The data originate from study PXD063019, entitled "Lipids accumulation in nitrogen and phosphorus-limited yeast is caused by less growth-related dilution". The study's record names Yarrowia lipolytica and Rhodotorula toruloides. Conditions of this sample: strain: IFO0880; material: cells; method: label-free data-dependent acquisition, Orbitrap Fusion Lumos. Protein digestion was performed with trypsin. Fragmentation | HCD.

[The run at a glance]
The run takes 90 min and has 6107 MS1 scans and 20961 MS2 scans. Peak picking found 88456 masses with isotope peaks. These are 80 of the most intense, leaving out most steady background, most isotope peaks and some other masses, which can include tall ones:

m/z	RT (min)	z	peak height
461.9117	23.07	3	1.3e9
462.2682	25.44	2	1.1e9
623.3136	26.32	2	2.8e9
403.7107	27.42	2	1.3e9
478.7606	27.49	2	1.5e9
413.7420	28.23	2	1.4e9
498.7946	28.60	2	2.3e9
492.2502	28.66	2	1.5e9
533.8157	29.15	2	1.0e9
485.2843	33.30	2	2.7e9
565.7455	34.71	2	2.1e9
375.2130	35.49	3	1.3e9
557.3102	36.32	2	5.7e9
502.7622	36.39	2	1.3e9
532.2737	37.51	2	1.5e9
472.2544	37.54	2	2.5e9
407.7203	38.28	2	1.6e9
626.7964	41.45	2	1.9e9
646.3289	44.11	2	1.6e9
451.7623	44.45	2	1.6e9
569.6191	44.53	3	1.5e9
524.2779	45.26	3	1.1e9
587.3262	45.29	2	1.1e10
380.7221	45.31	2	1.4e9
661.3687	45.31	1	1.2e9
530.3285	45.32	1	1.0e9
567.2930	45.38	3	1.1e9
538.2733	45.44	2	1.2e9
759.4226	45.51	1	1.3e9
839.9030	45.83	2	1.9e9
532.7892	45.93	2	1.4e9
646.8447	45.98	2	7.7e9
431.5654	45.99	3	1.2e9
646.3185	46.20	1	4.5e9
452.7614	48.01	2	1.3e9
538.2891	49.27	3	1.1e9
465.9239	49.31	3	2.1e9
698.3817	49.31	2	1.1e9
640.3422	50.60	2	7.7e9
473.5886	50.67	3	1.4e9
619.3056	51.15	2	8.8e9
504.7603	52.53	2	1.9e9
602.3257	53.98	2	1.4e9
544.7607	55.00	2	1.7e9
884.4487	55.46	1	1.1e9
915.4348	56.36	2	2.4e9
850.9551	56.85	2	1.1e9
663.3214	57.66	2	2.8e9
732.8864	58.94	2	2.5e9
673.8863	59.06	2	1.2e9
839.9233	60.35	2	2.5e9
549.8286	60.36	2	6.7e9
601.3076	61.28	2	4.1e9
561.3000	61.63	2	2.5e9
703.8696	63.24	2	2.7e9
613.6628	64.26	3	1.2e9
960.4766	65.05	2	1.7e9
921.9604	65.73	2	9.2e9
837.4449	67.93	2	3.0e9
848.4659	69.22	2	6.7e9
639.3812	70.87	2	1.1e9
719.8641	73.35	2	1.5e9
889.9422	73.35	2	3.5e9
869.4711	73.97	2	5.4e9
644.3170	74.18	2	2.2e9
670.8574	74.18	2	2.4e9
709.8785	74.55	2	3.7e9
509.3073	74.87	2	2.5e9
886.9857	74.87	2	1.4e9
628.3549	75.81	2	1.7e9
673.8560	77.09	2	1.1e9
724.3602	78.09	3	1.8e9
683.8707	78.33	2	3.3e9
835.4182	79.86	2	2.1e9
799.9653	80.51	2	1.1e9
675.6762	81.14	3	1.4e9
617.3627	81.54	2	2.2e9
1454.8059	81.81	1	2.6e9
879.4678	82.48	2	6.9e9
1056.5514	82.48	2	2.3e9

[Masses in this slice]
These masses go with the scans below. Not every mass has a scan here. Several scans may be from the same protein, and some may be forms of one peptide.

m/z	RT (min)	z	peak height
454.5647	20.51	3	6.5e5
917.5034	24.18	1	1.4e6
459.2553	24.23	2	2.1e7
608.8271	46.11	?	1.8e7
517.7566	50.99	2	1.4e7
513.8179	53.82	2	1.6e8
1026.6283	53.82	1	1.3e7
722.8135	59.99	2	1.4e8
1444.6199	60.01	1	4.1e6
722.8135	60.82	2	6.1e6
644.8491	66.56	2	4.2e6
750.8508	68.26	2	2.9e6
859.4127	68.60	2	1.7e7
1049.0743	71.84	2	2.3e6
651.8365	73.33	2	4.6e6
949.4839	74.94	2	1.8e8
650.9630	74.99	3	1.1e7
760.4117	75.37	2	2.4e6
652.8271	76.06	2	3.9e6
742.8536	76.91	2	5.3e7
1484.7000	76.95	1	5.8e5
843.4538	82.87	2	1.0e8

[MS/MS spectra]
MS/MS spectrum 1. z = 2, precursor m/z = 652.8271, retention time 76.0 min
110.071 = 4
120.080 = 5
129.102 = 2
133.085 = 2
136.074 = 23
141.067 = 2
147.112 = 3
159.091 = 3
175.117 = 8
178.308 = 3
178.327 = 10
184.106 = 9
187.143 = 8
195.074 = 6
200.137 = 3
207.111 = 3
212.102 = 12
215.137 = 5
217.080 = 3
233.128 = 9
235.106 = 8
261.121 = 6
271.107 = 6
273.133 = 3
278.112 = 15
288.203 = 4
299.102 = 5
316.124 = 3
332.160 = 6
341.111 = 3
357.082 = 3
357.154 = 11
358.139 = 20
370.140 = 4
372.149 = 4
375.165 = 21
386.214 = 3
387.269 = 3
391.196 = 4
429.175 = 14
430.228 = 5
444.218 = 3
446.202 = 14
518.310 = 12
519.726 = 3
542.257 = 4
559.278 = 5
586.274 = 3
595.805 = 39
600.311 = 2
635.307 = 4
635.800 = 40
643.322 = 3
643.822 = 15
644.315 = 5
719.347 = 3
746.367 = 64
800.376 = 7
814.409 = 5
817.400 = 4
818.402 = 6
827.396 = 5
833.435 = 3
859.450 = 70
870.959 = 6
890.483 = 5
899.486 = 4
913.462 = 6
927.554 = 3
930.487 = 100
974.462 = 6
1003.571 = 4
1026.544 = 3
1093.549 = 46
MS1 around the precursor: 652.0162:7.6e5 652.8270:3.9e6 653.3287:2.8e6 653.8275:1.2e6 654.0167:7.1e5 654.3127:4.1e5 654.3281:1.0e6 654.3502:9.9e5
Assigned peaks: y1 at 175.117, y2 at 288.203, y3 at 387.269, y4 at 518.310, y5 at 746.367, y6 at 859.450, y6++ at 430.228, y7 at 930.487, y8 at 1093.549, y9++ at 595.805, b2 at 212.102, b3 at 375.165, b4 at 446.202, y7-NH3 at 913.462, b2-NH3 at 195.074, b3-H2O at 357.154, b3-NH3 at 358.139, b4-NH3 at 429.175, b5-NH3 at 542.257, a2 at 184.106, precursor-H2O++ at 643.822, precursor-NH3++ at 644.315, int YA-CO at 207.111, int PY-CO at 233.128, int YA at 235.106, int PY at 261.121, int PYA at 332.160, immonium Y at 136.074
Peptide call: NPYAIC[+125.0477]MVIR (confident)
From: Coatomer subunit gamma (FGENESH: predicted gene_5.326, A0A0K3CEE4)

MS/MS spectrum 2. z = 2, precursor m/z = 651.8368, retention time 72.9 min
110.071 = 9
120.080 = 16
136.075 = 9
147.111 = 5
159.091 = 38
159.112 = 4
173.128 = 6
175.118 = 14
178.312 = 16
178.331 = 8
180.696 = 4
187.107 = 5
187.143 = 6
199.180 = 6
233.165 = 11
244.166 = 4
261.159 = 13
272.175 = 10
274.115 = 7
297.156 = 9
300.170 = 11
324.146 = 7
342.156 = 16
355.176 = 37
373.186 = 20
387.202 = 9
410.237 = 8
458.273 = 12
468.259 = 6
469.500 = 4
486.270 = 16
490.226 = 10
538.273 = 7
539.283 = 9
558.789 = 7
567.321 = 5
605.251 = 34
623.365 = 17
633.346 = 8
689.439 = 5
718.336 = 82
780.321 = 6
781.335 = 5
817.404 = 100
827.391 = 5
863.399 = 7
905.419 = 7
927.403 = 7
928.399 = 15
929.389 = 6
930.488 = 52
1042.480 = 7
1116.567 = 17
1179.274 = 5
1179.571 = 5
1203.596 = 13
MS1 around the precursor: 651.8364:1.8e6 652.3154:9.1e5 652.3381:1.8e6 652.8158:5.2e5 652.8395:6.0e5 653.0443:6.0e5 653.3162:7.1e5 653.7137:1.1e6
Assigned peaks: y1 at 175.118, y4 at 490.226, y5 at 605.251, y6 at 718.336, y7 at 817.404, y8 at 930.488, y9 at 1116.567, y9++ at 558.789, y10 at 1203.596, b2 at 187.107, b3 at 373.186, b4 at 486.270, b3-H2O at 355.176, b4-H2O at 468.259, a2 at 159.112, a4 at 458.273, int WL-CO at 272.175, int WL at 300.170, int SWL at 387.202, immonium W at 159.091
Peptide call: VSWLVLDEADR (confident)
From: RNA helicase (FGENESH: predicted gene_6.237, A0A0K3CCH8)

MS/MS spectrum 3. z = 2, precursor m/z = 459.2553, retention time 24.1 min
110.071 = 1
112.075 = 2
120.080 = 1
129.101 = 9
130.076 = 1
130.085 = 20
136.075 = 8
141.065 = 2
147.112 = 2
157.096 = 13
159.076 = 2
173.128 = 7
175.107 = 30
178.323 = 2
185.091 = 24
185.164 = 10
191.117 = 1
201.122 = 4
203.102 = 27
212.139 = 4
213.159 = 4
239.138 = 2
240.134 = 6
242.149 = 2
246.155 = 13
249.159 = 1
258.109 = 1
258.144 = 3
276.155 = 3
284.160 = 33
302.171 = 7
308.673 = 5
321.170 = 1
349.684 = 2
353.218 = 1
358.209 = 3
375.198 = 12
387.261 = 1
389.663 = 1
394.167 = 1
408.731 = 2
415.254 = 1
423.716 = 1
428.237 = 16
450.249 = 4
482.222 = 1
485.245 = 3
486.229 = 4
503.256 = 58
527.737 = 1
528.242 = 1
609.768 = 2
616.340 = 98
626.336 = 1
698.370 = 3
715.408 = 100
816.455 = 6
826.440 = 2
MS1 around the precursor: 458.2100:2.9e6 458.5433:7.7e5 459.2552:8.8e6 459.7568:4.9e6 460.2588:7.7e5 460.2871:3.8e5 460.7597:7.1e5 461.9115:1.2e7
Assigned peaks: y2 at 246.155, y3 at 375.198, y4 at 503.256, y5 at 616.340, y5++ at 308.673, y6 at 715.408, y6++ at 358.209, y7 at 816.455, y7++ at 408.731, b2 at 203.102, b3 at 302.171, b4 at 415.254, y4-H2O at 485.245, y4-NH3 at 486.229, b2-H2O at 185.091, b3-H2O at 284.160, a2 at 175.107, a4 at 387.261, precursor-H2O++ at 450.249, int TV-CO at 173.128, int VI-CO at 185.164, int TV at 201.122, int VI at 213.159, int IQ at 242.149, int QE at 258.109
Peptide call: TTVIQEAR (confident)
From: Coatomer subunit gamma (FGENESH: predicted gene_5.326, A0A0K3CEE4)

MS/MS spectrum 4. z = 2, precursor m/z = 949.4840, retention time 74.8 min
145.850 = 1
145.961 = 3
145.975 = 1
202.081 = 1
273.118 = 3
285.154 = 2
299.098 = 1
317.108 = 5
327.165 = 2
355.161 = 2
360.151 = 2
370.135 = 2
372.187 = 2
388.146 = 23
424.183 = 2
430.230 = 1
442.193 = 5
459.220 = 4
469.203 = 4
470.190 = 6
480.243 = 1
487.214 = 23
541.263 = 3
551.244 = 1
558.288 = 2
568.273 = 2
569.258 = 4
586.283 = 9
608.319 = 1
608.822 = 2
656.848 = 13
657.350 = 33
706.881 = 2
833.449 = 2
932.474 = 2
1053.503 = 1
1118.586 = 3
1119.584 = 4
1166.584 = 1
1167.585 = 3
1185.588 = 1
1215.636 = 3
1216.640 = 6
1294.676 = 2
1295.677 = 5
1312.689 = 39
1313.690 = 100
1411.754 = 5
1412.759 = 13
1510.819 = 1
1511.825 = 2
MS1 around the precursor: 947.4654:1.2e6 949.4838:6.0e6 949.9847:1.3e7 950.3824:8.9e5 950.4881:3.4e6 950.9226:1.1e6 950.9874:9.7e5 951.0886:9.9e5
Assigned peaks: y7 at 833.449, y10 at 1118.586, y11 at 1215.636, y11++ at 608.319, y12 at 1312.689, y12++ at 656.848, y13 at 1411.754, y14 at 1510.819, b3 at 317.108, b4 at 388.146, b5 at 487.214, b6 at 586.283, y12-H2O at 1294.676, b3-H2O at 299.098, b4-H2O at 370.135, b5-H2O at 469.203, b5-NH3 at 470.190, b6-H2O at 568.273, b6-NH3 at 569.258, b10-H2O at 932.474, a4 at 360.151, a5 at 459.220, a6 at 558.288, int SN at 202.081, int SNA at 273.118, int NAV at 285.154, int SNAV at 372.187, int PPGLD at 480.243, y11++ 13C at 608.822
Peptide call: DSNAVVPPGLDQWGTTIK (probable)
From: RNA helicase (FGENESH: predicted gene_6.237, A0A0K3CCH8)

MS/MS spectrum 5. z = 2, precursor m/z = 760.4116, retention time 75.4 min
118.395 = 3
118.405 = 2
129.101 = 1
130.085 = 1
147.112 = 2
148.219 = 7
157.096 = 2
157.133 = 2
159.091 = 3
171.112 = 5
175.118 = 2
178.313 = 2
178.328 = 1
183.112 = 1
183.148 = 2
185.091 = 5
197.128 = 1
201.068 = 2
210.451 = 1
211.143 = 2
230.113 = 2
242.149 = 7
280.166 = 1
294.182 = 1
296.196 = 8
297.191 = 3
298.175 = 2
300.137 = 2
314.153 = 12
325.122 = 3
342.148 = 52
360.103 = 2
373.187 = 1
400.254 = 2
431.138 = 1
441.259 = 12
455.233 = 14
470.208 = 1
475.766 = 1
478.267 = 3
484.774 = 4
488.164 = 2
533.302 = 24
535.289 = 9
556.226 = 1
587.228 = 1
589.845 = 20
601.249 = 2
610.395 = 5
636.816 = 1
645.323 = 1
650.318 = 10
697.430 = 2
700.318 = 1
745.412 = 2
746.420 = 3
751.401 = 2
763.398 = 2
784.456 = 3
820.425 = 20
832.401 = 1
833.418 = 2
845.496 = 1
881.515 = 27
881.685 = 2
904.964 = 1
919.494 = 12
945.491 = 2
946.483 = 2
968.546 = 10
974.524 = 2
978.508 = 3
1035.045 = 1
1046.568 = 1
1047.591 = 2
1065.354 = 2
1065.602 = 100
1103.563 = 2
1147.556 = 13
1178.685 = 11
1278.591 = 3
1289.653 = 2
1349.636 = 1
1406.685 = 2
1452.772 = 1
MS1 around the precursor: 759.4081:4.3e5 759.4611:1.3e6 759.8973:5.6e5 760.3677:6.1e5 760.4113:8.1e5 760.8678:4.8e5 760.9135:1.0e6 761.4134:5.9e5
Assigned peaks: y1 at 147.112, y4 at 400.254, y6 at 610.395, y7 at 697.430, y8 at 784.456, y9 at 881.515, y9++ at 441.259, y10 at 968.546, y10++ at 484.774, y11 at 1065.602, y11++ at 533.302, y12 at 1178.685, y12++ at 589.845, b2 at 342.148, b3 at 455.233, y1-H2O at 129.101, y1-NH3 at 130.085, y10-H2O++ at 475.766, y11-H2O at 1047.591, a2 at 314.153, precursor-H2O++ at 751.401, int PS-CO at 157.096, int LG at 171.112, int LP-CO at 183.148, int PS at 185.091, int PV at 197.128, int LP at 211.143, int LPS-H2O at 280.166, int LPS at 298.175
Peptide call: LC[+125.0477]LPSPSSPLGPVK (confident)
From: RNA helicase (FGENESH: predicted gene_6.237, A0A0K3CCH8)

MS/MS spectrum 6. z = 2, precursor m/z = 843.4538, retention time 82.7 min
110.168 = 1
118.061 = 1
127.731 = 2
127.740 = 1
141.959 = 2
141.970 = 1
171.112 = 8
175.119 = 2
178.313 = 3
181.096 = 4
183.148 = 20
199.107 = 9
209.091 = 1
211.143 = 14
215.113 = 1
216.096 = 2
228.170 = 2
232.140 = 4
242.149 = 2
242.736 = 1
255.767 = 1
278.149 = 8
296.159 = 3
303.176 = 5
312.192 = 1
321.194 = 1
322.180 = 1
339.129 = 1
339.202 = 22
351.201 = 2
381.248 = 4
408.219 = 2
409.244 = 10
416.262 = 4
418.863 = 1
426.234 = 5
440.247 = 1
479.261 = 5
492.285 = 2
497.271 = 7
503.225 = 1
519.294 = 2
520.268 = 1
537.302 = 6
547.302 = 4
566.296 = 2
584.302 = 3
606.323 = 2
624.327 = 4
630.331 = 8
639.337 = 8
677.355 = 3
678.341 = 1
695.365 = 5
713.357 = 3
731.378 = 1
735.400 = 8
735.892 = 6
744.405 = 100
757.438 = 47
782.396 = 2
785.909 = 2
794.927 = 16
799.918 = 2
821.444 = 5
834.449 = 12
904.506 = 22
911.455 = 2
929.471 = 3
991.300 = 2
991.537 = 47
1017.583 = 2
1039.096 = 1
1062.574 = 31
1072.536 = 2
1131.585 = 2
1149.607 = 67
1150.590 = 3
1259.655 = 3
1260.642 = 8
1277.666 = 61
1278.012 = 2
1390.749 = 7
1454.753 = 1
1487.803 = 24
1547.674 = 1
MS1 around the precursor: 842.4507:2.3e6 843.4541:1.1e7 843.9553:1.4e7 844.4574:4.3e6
Assigned peaks: y1 at 175.119, y2 at 232.140, y3 at 303.176, y4 at 416.262, y5 at 547.302, y7 at 757.438, y8 at 904.506, y9 at 991.537, y10 at 1062.574, y11 at 1149.607, y12 at 1277.666, y12++ at 639.337, y13 at 1390.749, y14 at 1487.803, y14++ at 744.405, y15++ at 794.927, b2 at 199.107, b3 at 296.159, b4 at 409.244, b5 at 537.302, b7 at 695.365, b8 at 782.396, b9 at 929.471, y2-NH3 at 215.113, y11-H2O++ at 566.296, y12-H2O at 1259.655, y12-NH3 at 1260.642, y12-H2O++ at 630.331, y14-H2O++ at 735.400, y14-NH3++ at 735.892, b2-H2O at 181.096, b3-H2O at 278.149, b5-H2O at 519.294, b6-H2O at 606.323, b7-H2O at 677.355, b7-NH3 at 678.341, b9-H2O at 911.455, a2 at 171.112, a4 at 381.248, precursor-H2O++ at 834.449, int PI-CO at 183.148, int PI at 211.143, int QS at 216.096, int IQ at 242.149, int TPI at 312.192, int PIQ at 339.202, int PIQS at 426.234, int TPIQ at 440.247, int PIQSA at 497.271, int PIQSAS at 584.302
Peptide call: PTPIQSASFPLMLAGR (confident)
From: RNA helicase (FGENESH: predicted gene_6.237, A0A0K3CCH8)

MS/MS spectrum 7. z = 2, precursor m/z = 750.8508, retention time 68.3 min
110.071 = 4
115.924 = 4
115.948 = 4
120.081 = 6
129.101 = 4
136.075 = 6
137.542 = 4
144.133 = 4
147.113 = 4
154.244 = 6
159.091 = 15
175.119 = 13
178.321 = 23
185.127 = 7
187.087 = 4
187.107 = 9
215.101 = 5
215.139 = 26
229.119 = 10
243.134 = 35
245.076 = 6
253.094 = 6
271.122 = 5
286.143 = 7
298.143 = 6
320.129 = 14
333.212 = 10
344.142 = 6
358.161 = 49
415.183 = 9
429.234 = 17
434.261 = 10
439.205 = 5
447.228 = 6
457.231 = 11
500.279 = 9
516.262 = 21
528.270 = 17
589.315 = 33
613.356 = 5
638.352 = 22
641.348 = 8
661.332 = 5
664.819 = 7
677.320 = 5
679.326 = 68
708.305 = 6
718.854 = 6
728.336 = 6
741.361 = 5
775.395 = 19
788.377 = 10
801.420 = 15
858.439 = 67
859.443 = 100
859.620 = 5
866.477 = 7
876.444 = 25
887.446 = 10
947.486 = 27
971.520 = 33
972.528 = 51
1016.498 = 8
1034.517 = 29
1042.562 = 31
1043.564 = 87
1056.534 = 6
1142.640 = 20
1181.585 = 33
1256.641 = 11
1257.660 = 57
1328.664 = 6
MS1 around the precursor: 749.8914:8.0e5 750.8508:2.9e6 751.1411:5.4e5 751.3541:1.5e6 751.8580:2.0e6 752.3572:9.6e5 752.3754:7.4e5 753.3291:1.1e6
Assigned peaks: y1 at 175.119, y5 at 589.315, y6 at 775.395, y7 at 876.444, y8 at 947.486, y9 at 1034.517, y10 at 1181.585, y11++ at 664.819, b3 at 320.129, y7-H2O at 858.439, y9-H2O at 1016.498, b7-H2O at 708.305, precursor-CH4SO++ at 718.854, int WPM at 415.183, immonium F at 120.081, immonium W at 159.091
Peptide call: TAM[+15.9949]FSATWPMSVR (confident)
From: RNA helicase (FGENESH: predicted gene_6.237, A0A0K3CCH8)

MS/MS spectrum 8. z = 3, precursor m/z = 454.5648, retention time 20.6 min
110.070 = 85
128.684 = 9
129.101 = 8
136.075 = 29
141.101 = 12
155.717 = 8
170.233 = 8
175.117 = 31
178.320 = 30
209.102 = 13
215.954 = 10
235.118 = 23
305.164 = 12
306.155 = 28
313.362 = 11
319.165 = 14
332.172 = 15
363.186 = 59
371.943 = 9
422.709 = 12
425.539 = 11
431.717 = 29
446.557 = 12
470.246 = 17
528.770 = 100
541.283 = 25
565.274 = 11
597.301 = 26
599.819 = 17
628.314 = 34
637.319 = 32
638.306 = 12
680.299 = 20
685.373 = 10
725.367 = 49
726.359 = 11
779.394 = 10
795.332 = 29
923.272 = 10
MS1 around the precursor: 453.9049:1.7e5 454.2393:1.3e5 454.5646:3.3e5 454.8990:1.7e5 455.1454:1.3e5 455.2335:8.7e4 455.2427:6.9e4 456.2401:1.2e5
Assigned peaks: no ion series assigned
Peptide call: no confident match

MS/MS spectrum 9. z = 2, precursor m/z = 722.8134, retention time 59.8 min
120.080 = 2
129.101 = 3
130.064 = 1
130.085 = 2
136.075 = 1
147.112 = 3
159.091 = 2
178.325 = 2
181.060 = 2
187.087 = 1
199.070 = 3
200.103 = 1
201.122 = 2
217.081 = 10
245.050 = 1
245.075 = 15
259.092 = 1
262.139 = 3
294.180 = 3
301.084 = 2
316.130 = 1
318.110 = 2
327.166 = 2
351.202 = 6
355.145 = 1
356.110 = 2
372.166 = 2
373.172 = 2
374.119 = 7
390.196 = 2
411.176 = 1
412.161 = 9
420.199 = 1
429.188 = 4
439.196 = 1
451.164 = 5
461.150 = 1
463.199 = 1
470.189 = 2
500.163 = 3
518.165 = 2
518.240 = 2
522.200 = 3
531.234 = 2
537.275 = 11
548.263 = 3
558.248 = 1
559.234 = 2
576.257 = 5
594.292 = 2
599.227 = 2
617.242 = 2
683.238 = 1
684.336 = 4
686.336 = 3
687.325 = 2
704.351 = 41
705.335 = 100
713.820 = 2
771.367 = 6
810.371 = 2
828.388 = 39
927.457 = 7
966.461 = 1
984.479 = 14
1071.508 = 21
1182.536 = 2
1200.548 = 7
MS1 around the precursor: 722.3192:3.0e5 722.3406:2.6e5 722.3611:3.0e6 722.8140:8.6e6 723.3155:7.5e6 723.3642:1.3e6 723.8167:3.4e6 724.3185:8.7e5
Assigned peaks: y1 at 147.112, y2 at 262.139, y3 at 390.196, y4 at 537.275, y5 at 684.336, y6 at 771.367, y7 at 828.388, y8 at 927.457, y9 at 984.479, y10 at 1071.508, y11 at 1200.548, b2 at 245.075, b3 at 374.119, b4 at 461.150, b5 at 518.165, b6 at 617.242, y1-H2O at 129.101, y1-NH3 at 130.085, y3-NH3 at 373.172, y7-H2O at 810.371, y9-H2O at 966.461, y11-H2O at 1182.536, b3-H2O at 356.110, b5-H2O at 500.163, b6-H2O at 599.227, a2 at 217.081, precursor-H2O++ at 713.820, int EE at 259.092, int GSFF at 439.196, immonium F at 120.080
Peptide call: DEESGVGSFFQDK (confident)
From: Coatomer subunit gamma (FGENESH: predicted gene_5.326, A0A0K3CEE4)

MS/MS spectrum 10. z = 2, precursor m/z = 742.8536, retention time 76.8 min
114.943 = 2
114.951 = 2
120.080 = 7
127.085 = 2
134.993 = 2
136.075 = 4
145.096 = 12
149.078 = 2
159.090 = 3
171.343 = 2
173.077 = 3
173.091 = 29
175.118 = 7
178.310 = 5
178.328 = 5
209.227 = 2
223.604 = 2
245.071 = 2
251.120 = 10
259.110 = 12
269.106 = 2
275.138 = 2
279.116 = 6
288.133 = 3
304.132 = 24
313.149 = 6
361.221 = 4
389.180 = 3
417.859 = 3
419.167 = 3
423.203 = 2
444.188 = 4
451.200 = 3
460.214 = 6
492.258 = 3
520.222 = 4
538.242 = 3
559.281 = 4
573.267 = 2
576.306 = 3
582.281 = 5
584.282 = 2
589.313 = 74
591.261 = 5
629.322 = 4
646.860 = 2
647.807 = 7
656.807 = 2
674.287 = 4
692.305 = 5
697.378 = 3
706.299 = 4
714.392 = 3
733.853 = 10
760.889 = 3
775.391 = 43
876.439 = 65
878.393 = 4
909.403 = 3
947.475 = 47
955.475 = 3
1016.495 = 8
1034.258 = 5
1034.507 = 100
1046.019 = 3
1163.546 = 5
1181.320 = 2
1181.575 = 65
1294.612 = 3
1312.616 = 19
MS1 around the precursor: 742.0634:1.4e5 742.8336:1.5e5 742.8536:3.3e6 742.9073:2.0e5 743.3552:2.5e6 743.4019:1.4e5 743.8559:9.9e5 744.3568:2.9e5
Against scan 7, the neutral mass is about 15.99 Da lighter. The peaks in common include that scan's y1, y5, y6, y7, y8, y9 and y10. Shifted by that mass, divided by the ion's charge: scan 7's b3 to 304.132, y11++ to 656.807.
Assigned peaks: y1 at 175.118, y3 at 361.221, y4 at 492.258, y5 at 589.313, y6 at 775.391, y7 at 876.439, y8 at 947.475, y9 at 1034.507, y10 at 1181.575, y11 at 1312.616, y11++ at 656.807, b2 at 173.091, b3 at 304.132, b4 at 451.200, y9-H2O at 1016.495, y10-H2O++ at 582.281, y11-H2O at 1294.612, y11-H2O++ at 647.807, b5-H2O at 520.222, b6-H2O at 591.261, b7-H2O at 692.305, b8-H2O at 878.393, a2 at 145.096, a4 at 423.203, precursor-H2O++ at 733.853, int MF-CO at 251.120, int MF at 279.116, int TW at 288.133, immonium F at 120.080, immonium W at 159.090
Peptide call: TAMFSATWPMSVR (confident)
From: RNA helicase (FGENESH: predicted gene_6.237, A0A0K3CCH8)

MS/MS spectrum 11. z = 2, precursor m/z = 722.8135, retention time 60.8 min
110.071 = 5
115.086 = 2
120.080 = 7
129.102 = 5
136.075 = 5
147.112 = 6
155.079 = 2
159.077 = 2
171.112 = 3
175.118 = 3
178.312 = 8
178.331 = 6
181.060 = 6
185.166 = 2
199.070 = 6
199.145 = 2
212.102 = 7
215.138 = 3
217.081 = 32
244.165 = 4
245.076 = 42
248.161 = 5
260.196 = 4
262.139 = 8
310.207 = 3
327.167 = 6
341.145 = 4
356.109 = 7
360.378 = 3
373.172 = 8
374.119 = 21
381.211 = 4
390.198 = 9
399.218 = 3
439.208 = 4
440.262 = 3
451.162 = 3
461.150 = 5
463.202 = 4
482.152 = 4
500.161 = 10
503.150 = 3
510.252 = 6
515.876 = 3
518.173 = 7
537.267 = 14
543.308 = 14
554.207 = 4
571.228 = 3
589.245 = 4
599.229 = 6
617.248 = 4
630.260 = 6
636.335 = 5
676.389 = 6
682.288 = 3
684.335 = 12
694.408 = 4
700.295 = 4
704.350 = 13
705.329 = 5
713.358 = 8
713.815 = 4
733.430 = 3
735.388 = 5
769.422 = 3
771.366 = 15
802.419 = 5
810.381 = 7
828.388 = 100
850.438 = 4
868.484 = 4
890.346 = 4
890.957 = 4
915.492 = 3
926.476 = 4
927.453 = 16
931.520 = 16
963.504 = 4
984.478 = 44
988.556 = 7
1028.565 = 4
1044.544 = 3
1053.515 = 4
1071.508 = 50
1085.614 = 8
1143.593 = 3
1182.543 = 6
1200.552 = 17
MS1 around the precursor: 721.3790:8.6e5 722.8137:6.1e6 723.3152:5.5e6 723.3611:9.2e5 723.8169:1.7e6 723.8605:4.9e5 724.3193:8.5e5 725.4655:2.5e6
The same precursor as scan 9. The peaks in common include that scan's y4, y5, y6, y7, y8, y9, y10 and y11.
Assigned peaks: y1 at 147.112, y2 at 262.139, y3 at 390.198, y4 at 537.267, y5 at 684.335, y6 at 771.366, y7 at 828.388, y8 at 927.453, y9 at 984.478, y10 at 1071.508, y11 at 1200.552, b2 at 245.076, b3 at 374.119, b4 at 461.150, b5 at 518.173, y1-H2O at 129.102, y3-NH3 at 373.172, y7-H2O at 810.381, y11-H2O at 1182.543, b3-H2O at 356.109, b5-H2O at 500.161, b6-H2O at 599.229, b9-H2O at 890.346, a2 at 217.081, precursor-H2O++ at 713.815, immonium F at 120.080
Peptide call: DEESGVGSFFQDK (confident)
From: Coatomer subunit gamma (FGENESH: predicted gene_5.326, A0A0K3CEE4)

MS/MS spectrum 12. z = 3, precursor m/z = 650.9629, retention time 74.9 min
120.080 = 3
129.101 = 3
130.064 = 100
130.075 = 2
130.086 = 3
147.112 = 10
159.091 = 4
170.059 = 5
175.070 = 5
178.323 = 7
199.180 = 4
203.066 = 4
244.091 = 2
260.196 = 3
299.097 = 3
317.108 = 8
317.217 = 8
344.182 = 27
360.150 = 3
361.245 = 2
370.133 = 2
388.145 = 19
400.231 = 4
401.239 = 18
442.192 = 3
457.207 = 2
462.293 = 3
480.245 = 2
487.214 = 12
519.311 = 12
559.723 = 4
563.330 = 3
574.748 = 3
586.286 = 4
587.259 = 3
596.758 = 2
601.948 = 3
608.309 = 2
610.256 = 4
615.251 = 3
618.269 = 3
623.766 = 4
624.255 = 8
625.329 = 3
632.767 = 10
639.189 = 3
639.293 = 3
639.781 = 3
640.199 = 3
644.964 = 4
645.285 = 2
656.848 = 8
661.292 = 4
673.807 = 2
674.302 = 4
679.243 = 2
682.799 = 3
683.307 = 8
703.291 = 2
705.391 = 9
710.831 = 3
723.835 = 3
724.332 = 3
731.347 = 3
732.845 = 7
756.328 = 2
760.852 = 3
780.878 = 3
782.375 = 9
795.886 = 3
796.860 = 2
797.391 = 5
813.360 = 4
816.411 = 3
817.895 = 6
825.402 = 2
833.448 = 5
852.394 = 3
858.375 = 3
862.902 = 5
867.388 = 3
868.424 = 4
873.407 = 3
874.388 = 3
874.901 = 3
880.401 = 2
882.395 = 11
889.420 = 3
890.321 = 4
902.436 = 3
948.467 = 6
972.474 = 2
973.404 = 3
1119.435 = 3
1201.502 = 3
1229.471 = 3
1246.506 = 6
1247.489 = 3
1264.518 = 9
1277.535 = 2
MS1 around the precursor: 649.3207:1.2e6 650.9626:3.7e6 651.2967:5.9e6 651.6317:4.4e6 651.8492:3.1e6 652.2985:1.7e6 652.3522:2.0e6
Assigned peaks: no ion series assigned
Peptide call: unknown

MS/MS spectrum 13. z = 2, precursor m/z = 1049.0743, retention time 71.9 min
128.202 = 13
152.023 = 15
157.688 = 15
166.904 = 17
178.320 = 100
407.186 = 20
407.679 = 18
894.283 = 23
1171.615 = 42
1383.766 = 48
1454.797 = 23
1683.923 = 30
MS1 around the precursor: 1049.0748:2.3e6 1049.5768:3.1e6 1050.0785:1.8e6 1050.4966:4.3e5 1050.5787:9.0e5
Assigned peaks: y10 at 1171.615, y12 at 1383.766, y13 at 1454.797, y16 at 1683.923
Peptide call: NVSIASAALVSSYHLQPIAR (possible)
From: Coatomer subunit gamma (FGENESH: predicted gene_5.326, A0A0K3CEE4), if the peptide is right

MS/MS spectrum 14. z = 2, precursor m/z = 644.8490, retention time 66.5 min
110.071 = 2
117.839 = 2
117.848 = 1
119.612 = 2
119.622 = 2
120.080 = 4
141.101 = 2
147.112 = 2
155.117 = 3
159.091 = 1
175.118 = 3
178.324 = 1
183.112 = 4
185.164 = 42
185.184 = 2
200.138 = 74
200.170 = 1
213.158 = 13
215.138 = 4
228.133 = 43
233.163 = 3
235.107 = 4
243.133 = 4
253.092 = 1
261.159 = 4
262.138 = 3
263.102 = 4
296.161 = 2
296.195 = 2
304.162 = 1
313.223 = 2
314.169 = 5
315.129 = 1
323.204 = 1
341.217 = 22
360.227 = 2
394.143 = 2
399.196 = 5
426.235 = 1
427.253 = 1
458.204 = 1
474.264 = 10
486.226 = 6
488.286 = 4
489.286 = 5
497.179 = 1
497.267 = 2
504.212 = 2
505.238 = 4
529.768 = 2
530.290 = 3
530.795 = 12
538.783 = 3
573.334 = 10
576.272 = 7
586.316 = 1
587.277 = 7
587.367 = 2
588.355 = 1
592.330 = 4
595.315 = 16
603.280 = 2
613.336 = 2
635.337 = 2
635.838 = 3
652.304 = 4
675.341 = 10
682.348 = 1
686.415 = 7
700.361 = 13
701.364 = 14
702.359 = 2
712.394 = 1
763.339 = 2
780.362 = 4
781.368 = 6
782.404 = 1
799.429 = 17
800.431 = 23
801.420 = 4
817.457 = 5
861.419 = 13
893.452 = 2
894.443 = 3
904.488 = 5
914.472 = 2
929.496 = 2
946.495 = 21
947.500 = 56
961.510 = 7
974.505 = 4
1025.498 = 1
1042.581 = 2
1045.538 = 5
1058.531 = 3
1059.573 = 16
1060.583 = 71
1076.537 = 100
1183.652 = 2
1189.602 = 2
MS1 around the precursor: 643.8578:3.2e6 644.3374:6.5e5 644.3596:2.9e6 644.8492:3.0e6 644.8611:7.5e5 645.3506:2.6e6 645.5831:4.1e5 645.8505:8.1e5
Assigned peaks: y1 at 175.118, y2 at 304.162, y4 at 474.264, y5 at 573.334, y6 at 686.415, y7 at 817.457, y8 at 904.488, y9 at 961.510, y10 at 1076.537, y11 at 1189.602, y11++ at 595.315, b2 at 213.158, b6 at 603.280, y7-NH3 at 800.431, y10-H2O at 1058.531, y10-H2O++ at 529.768, y11-H2O++ at 586.316, a2 at 185.164, precursor-H2O++ at 635.838
Peptide call: VIDGSMIVGLER (confident)
From: Coatomer subunit gamma (FGENESH: predicted gene_5.326, A0A0K3CEE4)
Likely co-fragmented peptide: NILFVLTSHDK (2+), giving y1 at 147.112, b2 at 228.133, y2 at 262.138, b3 at 341.217, y3 at 399.196, y4 at 486.226, b4 at 488.286, y5 at 587.277, y6 at 700.361, y7 at 799.429, y8 at 946.495, y9 at 1059.573

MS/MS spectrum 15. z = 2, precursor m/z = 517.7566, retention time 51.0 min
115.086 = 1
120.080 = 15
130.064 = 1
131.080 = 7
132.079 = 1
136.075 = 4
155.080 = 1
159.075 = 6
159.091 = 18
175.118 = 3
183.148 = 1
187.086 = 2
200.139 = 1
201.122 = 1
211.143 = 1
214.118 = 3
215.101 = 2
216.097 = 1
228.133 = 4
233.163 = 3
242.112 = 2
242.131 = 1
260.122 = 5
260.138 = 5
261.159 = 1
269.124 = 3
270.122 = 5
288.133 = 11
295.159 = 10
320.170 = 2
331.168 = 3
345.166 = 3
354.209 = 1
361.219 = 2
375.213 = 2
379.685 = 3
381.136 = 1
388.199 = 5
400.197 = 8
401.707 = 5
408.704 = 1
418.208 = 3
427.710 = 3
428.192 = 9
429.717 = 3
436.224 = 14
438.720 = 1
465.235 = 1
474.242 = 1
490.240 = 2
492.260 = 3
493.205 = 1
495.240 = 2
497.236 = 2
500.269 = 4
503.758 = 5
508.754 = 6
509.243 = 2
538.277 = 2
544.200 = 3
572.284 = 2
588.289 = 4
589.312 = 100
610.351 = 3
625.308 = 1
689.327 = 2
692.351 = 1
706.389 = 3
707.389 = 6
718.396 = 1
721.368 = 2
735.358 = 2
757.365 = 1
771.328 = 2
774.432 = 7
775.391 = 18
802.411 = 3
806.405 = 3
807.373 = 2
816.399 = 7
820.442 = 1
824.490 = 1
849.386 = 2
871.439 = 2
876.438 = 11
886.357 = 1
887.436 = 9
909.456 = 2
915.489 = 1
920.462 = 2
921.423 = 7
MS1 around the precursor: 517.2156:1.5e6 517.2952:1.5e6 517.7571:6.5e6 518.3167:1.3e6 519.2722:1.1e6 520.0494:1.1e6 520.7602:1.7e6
Against scan 10, the neutral mass is about 450.19 Da lighter. Recurring here: scan 10's y1, y3, y4, y5, y6 and y7.
Assigned peaks: y1 at 175.118, y3 at 361.219, y4 at 492.260, y5 at 589.312, y5++ at 295.159, y6 at 775.391, y6++ at 388.199, y7 at 876.438, y7++ at 438.720, y8++ at 474.242, b2 at 159.075, b3 at 260.122, y5-NH3 at 572.284, y6-NH3++ at 379.685, y7-H2O++ at 429.717, y8-H2O++ at 465.235, b3-H2O at 242.112, b4-H2O at 428.192, a2 at 131.080, precursor-H2O++ at 508.754, precursor-NH3++ at 509.243, int TW-CO at 260.138, int TW-H2O at 270.122, int TW at 288.133, immonium W at 159.091
Peptide call: SATWPMSVR (confident)
From: RNA helicase (FGENESH: predicted gene_6.237, A0A0K3CCH8)

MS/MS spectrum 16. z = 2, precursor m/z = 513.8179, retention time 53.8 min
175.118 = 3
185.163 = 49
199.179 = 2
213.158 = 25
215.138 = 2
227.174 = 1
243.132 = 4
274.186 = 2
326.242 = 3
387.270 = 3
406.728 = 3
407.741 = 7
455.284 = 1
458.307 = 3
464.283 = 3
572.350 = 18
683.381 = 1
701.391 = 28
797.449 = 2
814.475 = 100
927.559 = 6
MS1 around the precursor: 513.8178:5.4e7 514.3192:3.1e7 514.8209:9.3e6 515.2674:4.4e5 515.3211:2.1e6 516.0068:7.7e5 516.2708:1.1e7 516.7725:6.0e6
Assigned peaks: y1 at 175.118, y2 at 274.186, y3 at 387.270, y4 at 458.307, y5 at 572.350, y6 at 701.391, y7 at 814.475, y7++ at 407.741, y8 at 927.559, y8++ at 464.283, b2 at 213.158, b3 at 326.242, b4 at 455.284, y6-H2O at 683.381, y7-NH3 at 797.449, a2 at 185.163, int IL-CO at 199.179, int LE-CO at 215.138, int IL at 227.174, int LE at 243.132
Peptide call: VILENAIVR (confident)
From: Coatomer subunit gamma (FGENESH: predicted gene_5.326, A0A0K3CEE4)

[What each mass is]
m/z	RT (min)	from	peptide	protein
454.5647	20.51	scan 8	not assigned	-
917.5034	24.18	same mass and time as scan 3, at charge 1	TTVIQEAR	Coatomer subunit gamma (A0A0K3CEE4)
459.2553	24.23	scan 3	TTVIQEAR	Coatomer subunit gamma (A0A0K3CEE4)
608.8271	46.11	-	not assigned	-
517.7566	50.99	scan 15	SATWPMSVR	RNA helicase (A0A0K3CCH8)
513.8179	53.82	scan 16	VILENAIVR	Coatomer subunit gamma (A0A0K3CEE4)
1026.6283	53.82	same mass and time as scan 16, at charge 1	VILENAIVR	Coatomer subunit gamma (A0A0K3CEE4)
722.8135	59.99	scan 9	DEESGVGSFFQDK	Coatomer subunit gamma (A0A0K3CEE4)
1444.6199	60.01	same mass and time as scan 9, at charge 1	DEESGVGSFFQDK	Coatomer subunit gamma (A0A0K3CEE4)
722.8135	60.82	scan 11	DEESGVGSFFQDK	Coatomer subunit gamma (A0A0K3CEE4)
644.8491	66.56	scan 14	VIDGSMIVGLER	Coatomer subunit gamma (A0A0K3CEE4)
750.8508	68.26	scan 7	TAM[+15.9949]FSATWPMSVR	RNA helicase (A0A0K3CCH8)
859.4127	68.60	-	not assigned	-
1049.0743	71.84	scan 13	NVSIASAALVSSYHLQPIAR (uncertain)	Coatomer subunit gamma (A0A0K3CEE4), if the peptide is right
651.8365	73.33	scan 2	VSWLVLDEADR	RNA helicase (A0A0K3CCH8)
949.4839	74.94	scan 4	DSNAVVPPGLDQWGTTIK	RNA helicase (A0A0K3CCH8)
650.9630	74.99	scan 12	not assigned	-
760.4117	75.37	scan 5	LC[+125.0477]LPSPSSPLGPVK	RNA helicase (A0A0K3CCH8)
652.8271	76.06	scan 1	NPYAIC[+125.0477]MVIR	Coatomer subunit gamma (A0A0K3CEE4)
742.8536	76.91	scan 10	TAMFSATWPMSVR	RNA helicase (A0A0K3CCH8)
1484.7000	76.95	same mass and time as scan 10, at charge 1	TAMFSATWPMSVR	RNA helicase (A0A0K3CCH8)
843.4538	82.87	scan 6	PTPIQSASFPLMLAGR	RNA helicase (A0A0K3CCH8)

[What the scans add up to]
- Scans 1, 3, 9, 11, 14 and 16: 5 peptides of Coatomer subunit gamma (FGENESH: predicted gene_5.326, A0A0K3CEE4). These scans cover residues 7-27, 127-138, 243-252 and 497-505 of its 910 residues. Scan 13 may belong here too.
- Scans 2, 4, 5, 6, 7, 10 and 15: 6 peptides of RNA helicase (FGENESH: predicted gene_6.237, A0A0K3CCH8). These scans cover residues 197-212, 331-341, 357-370, 381-393 and 581-598 of its 623 residues.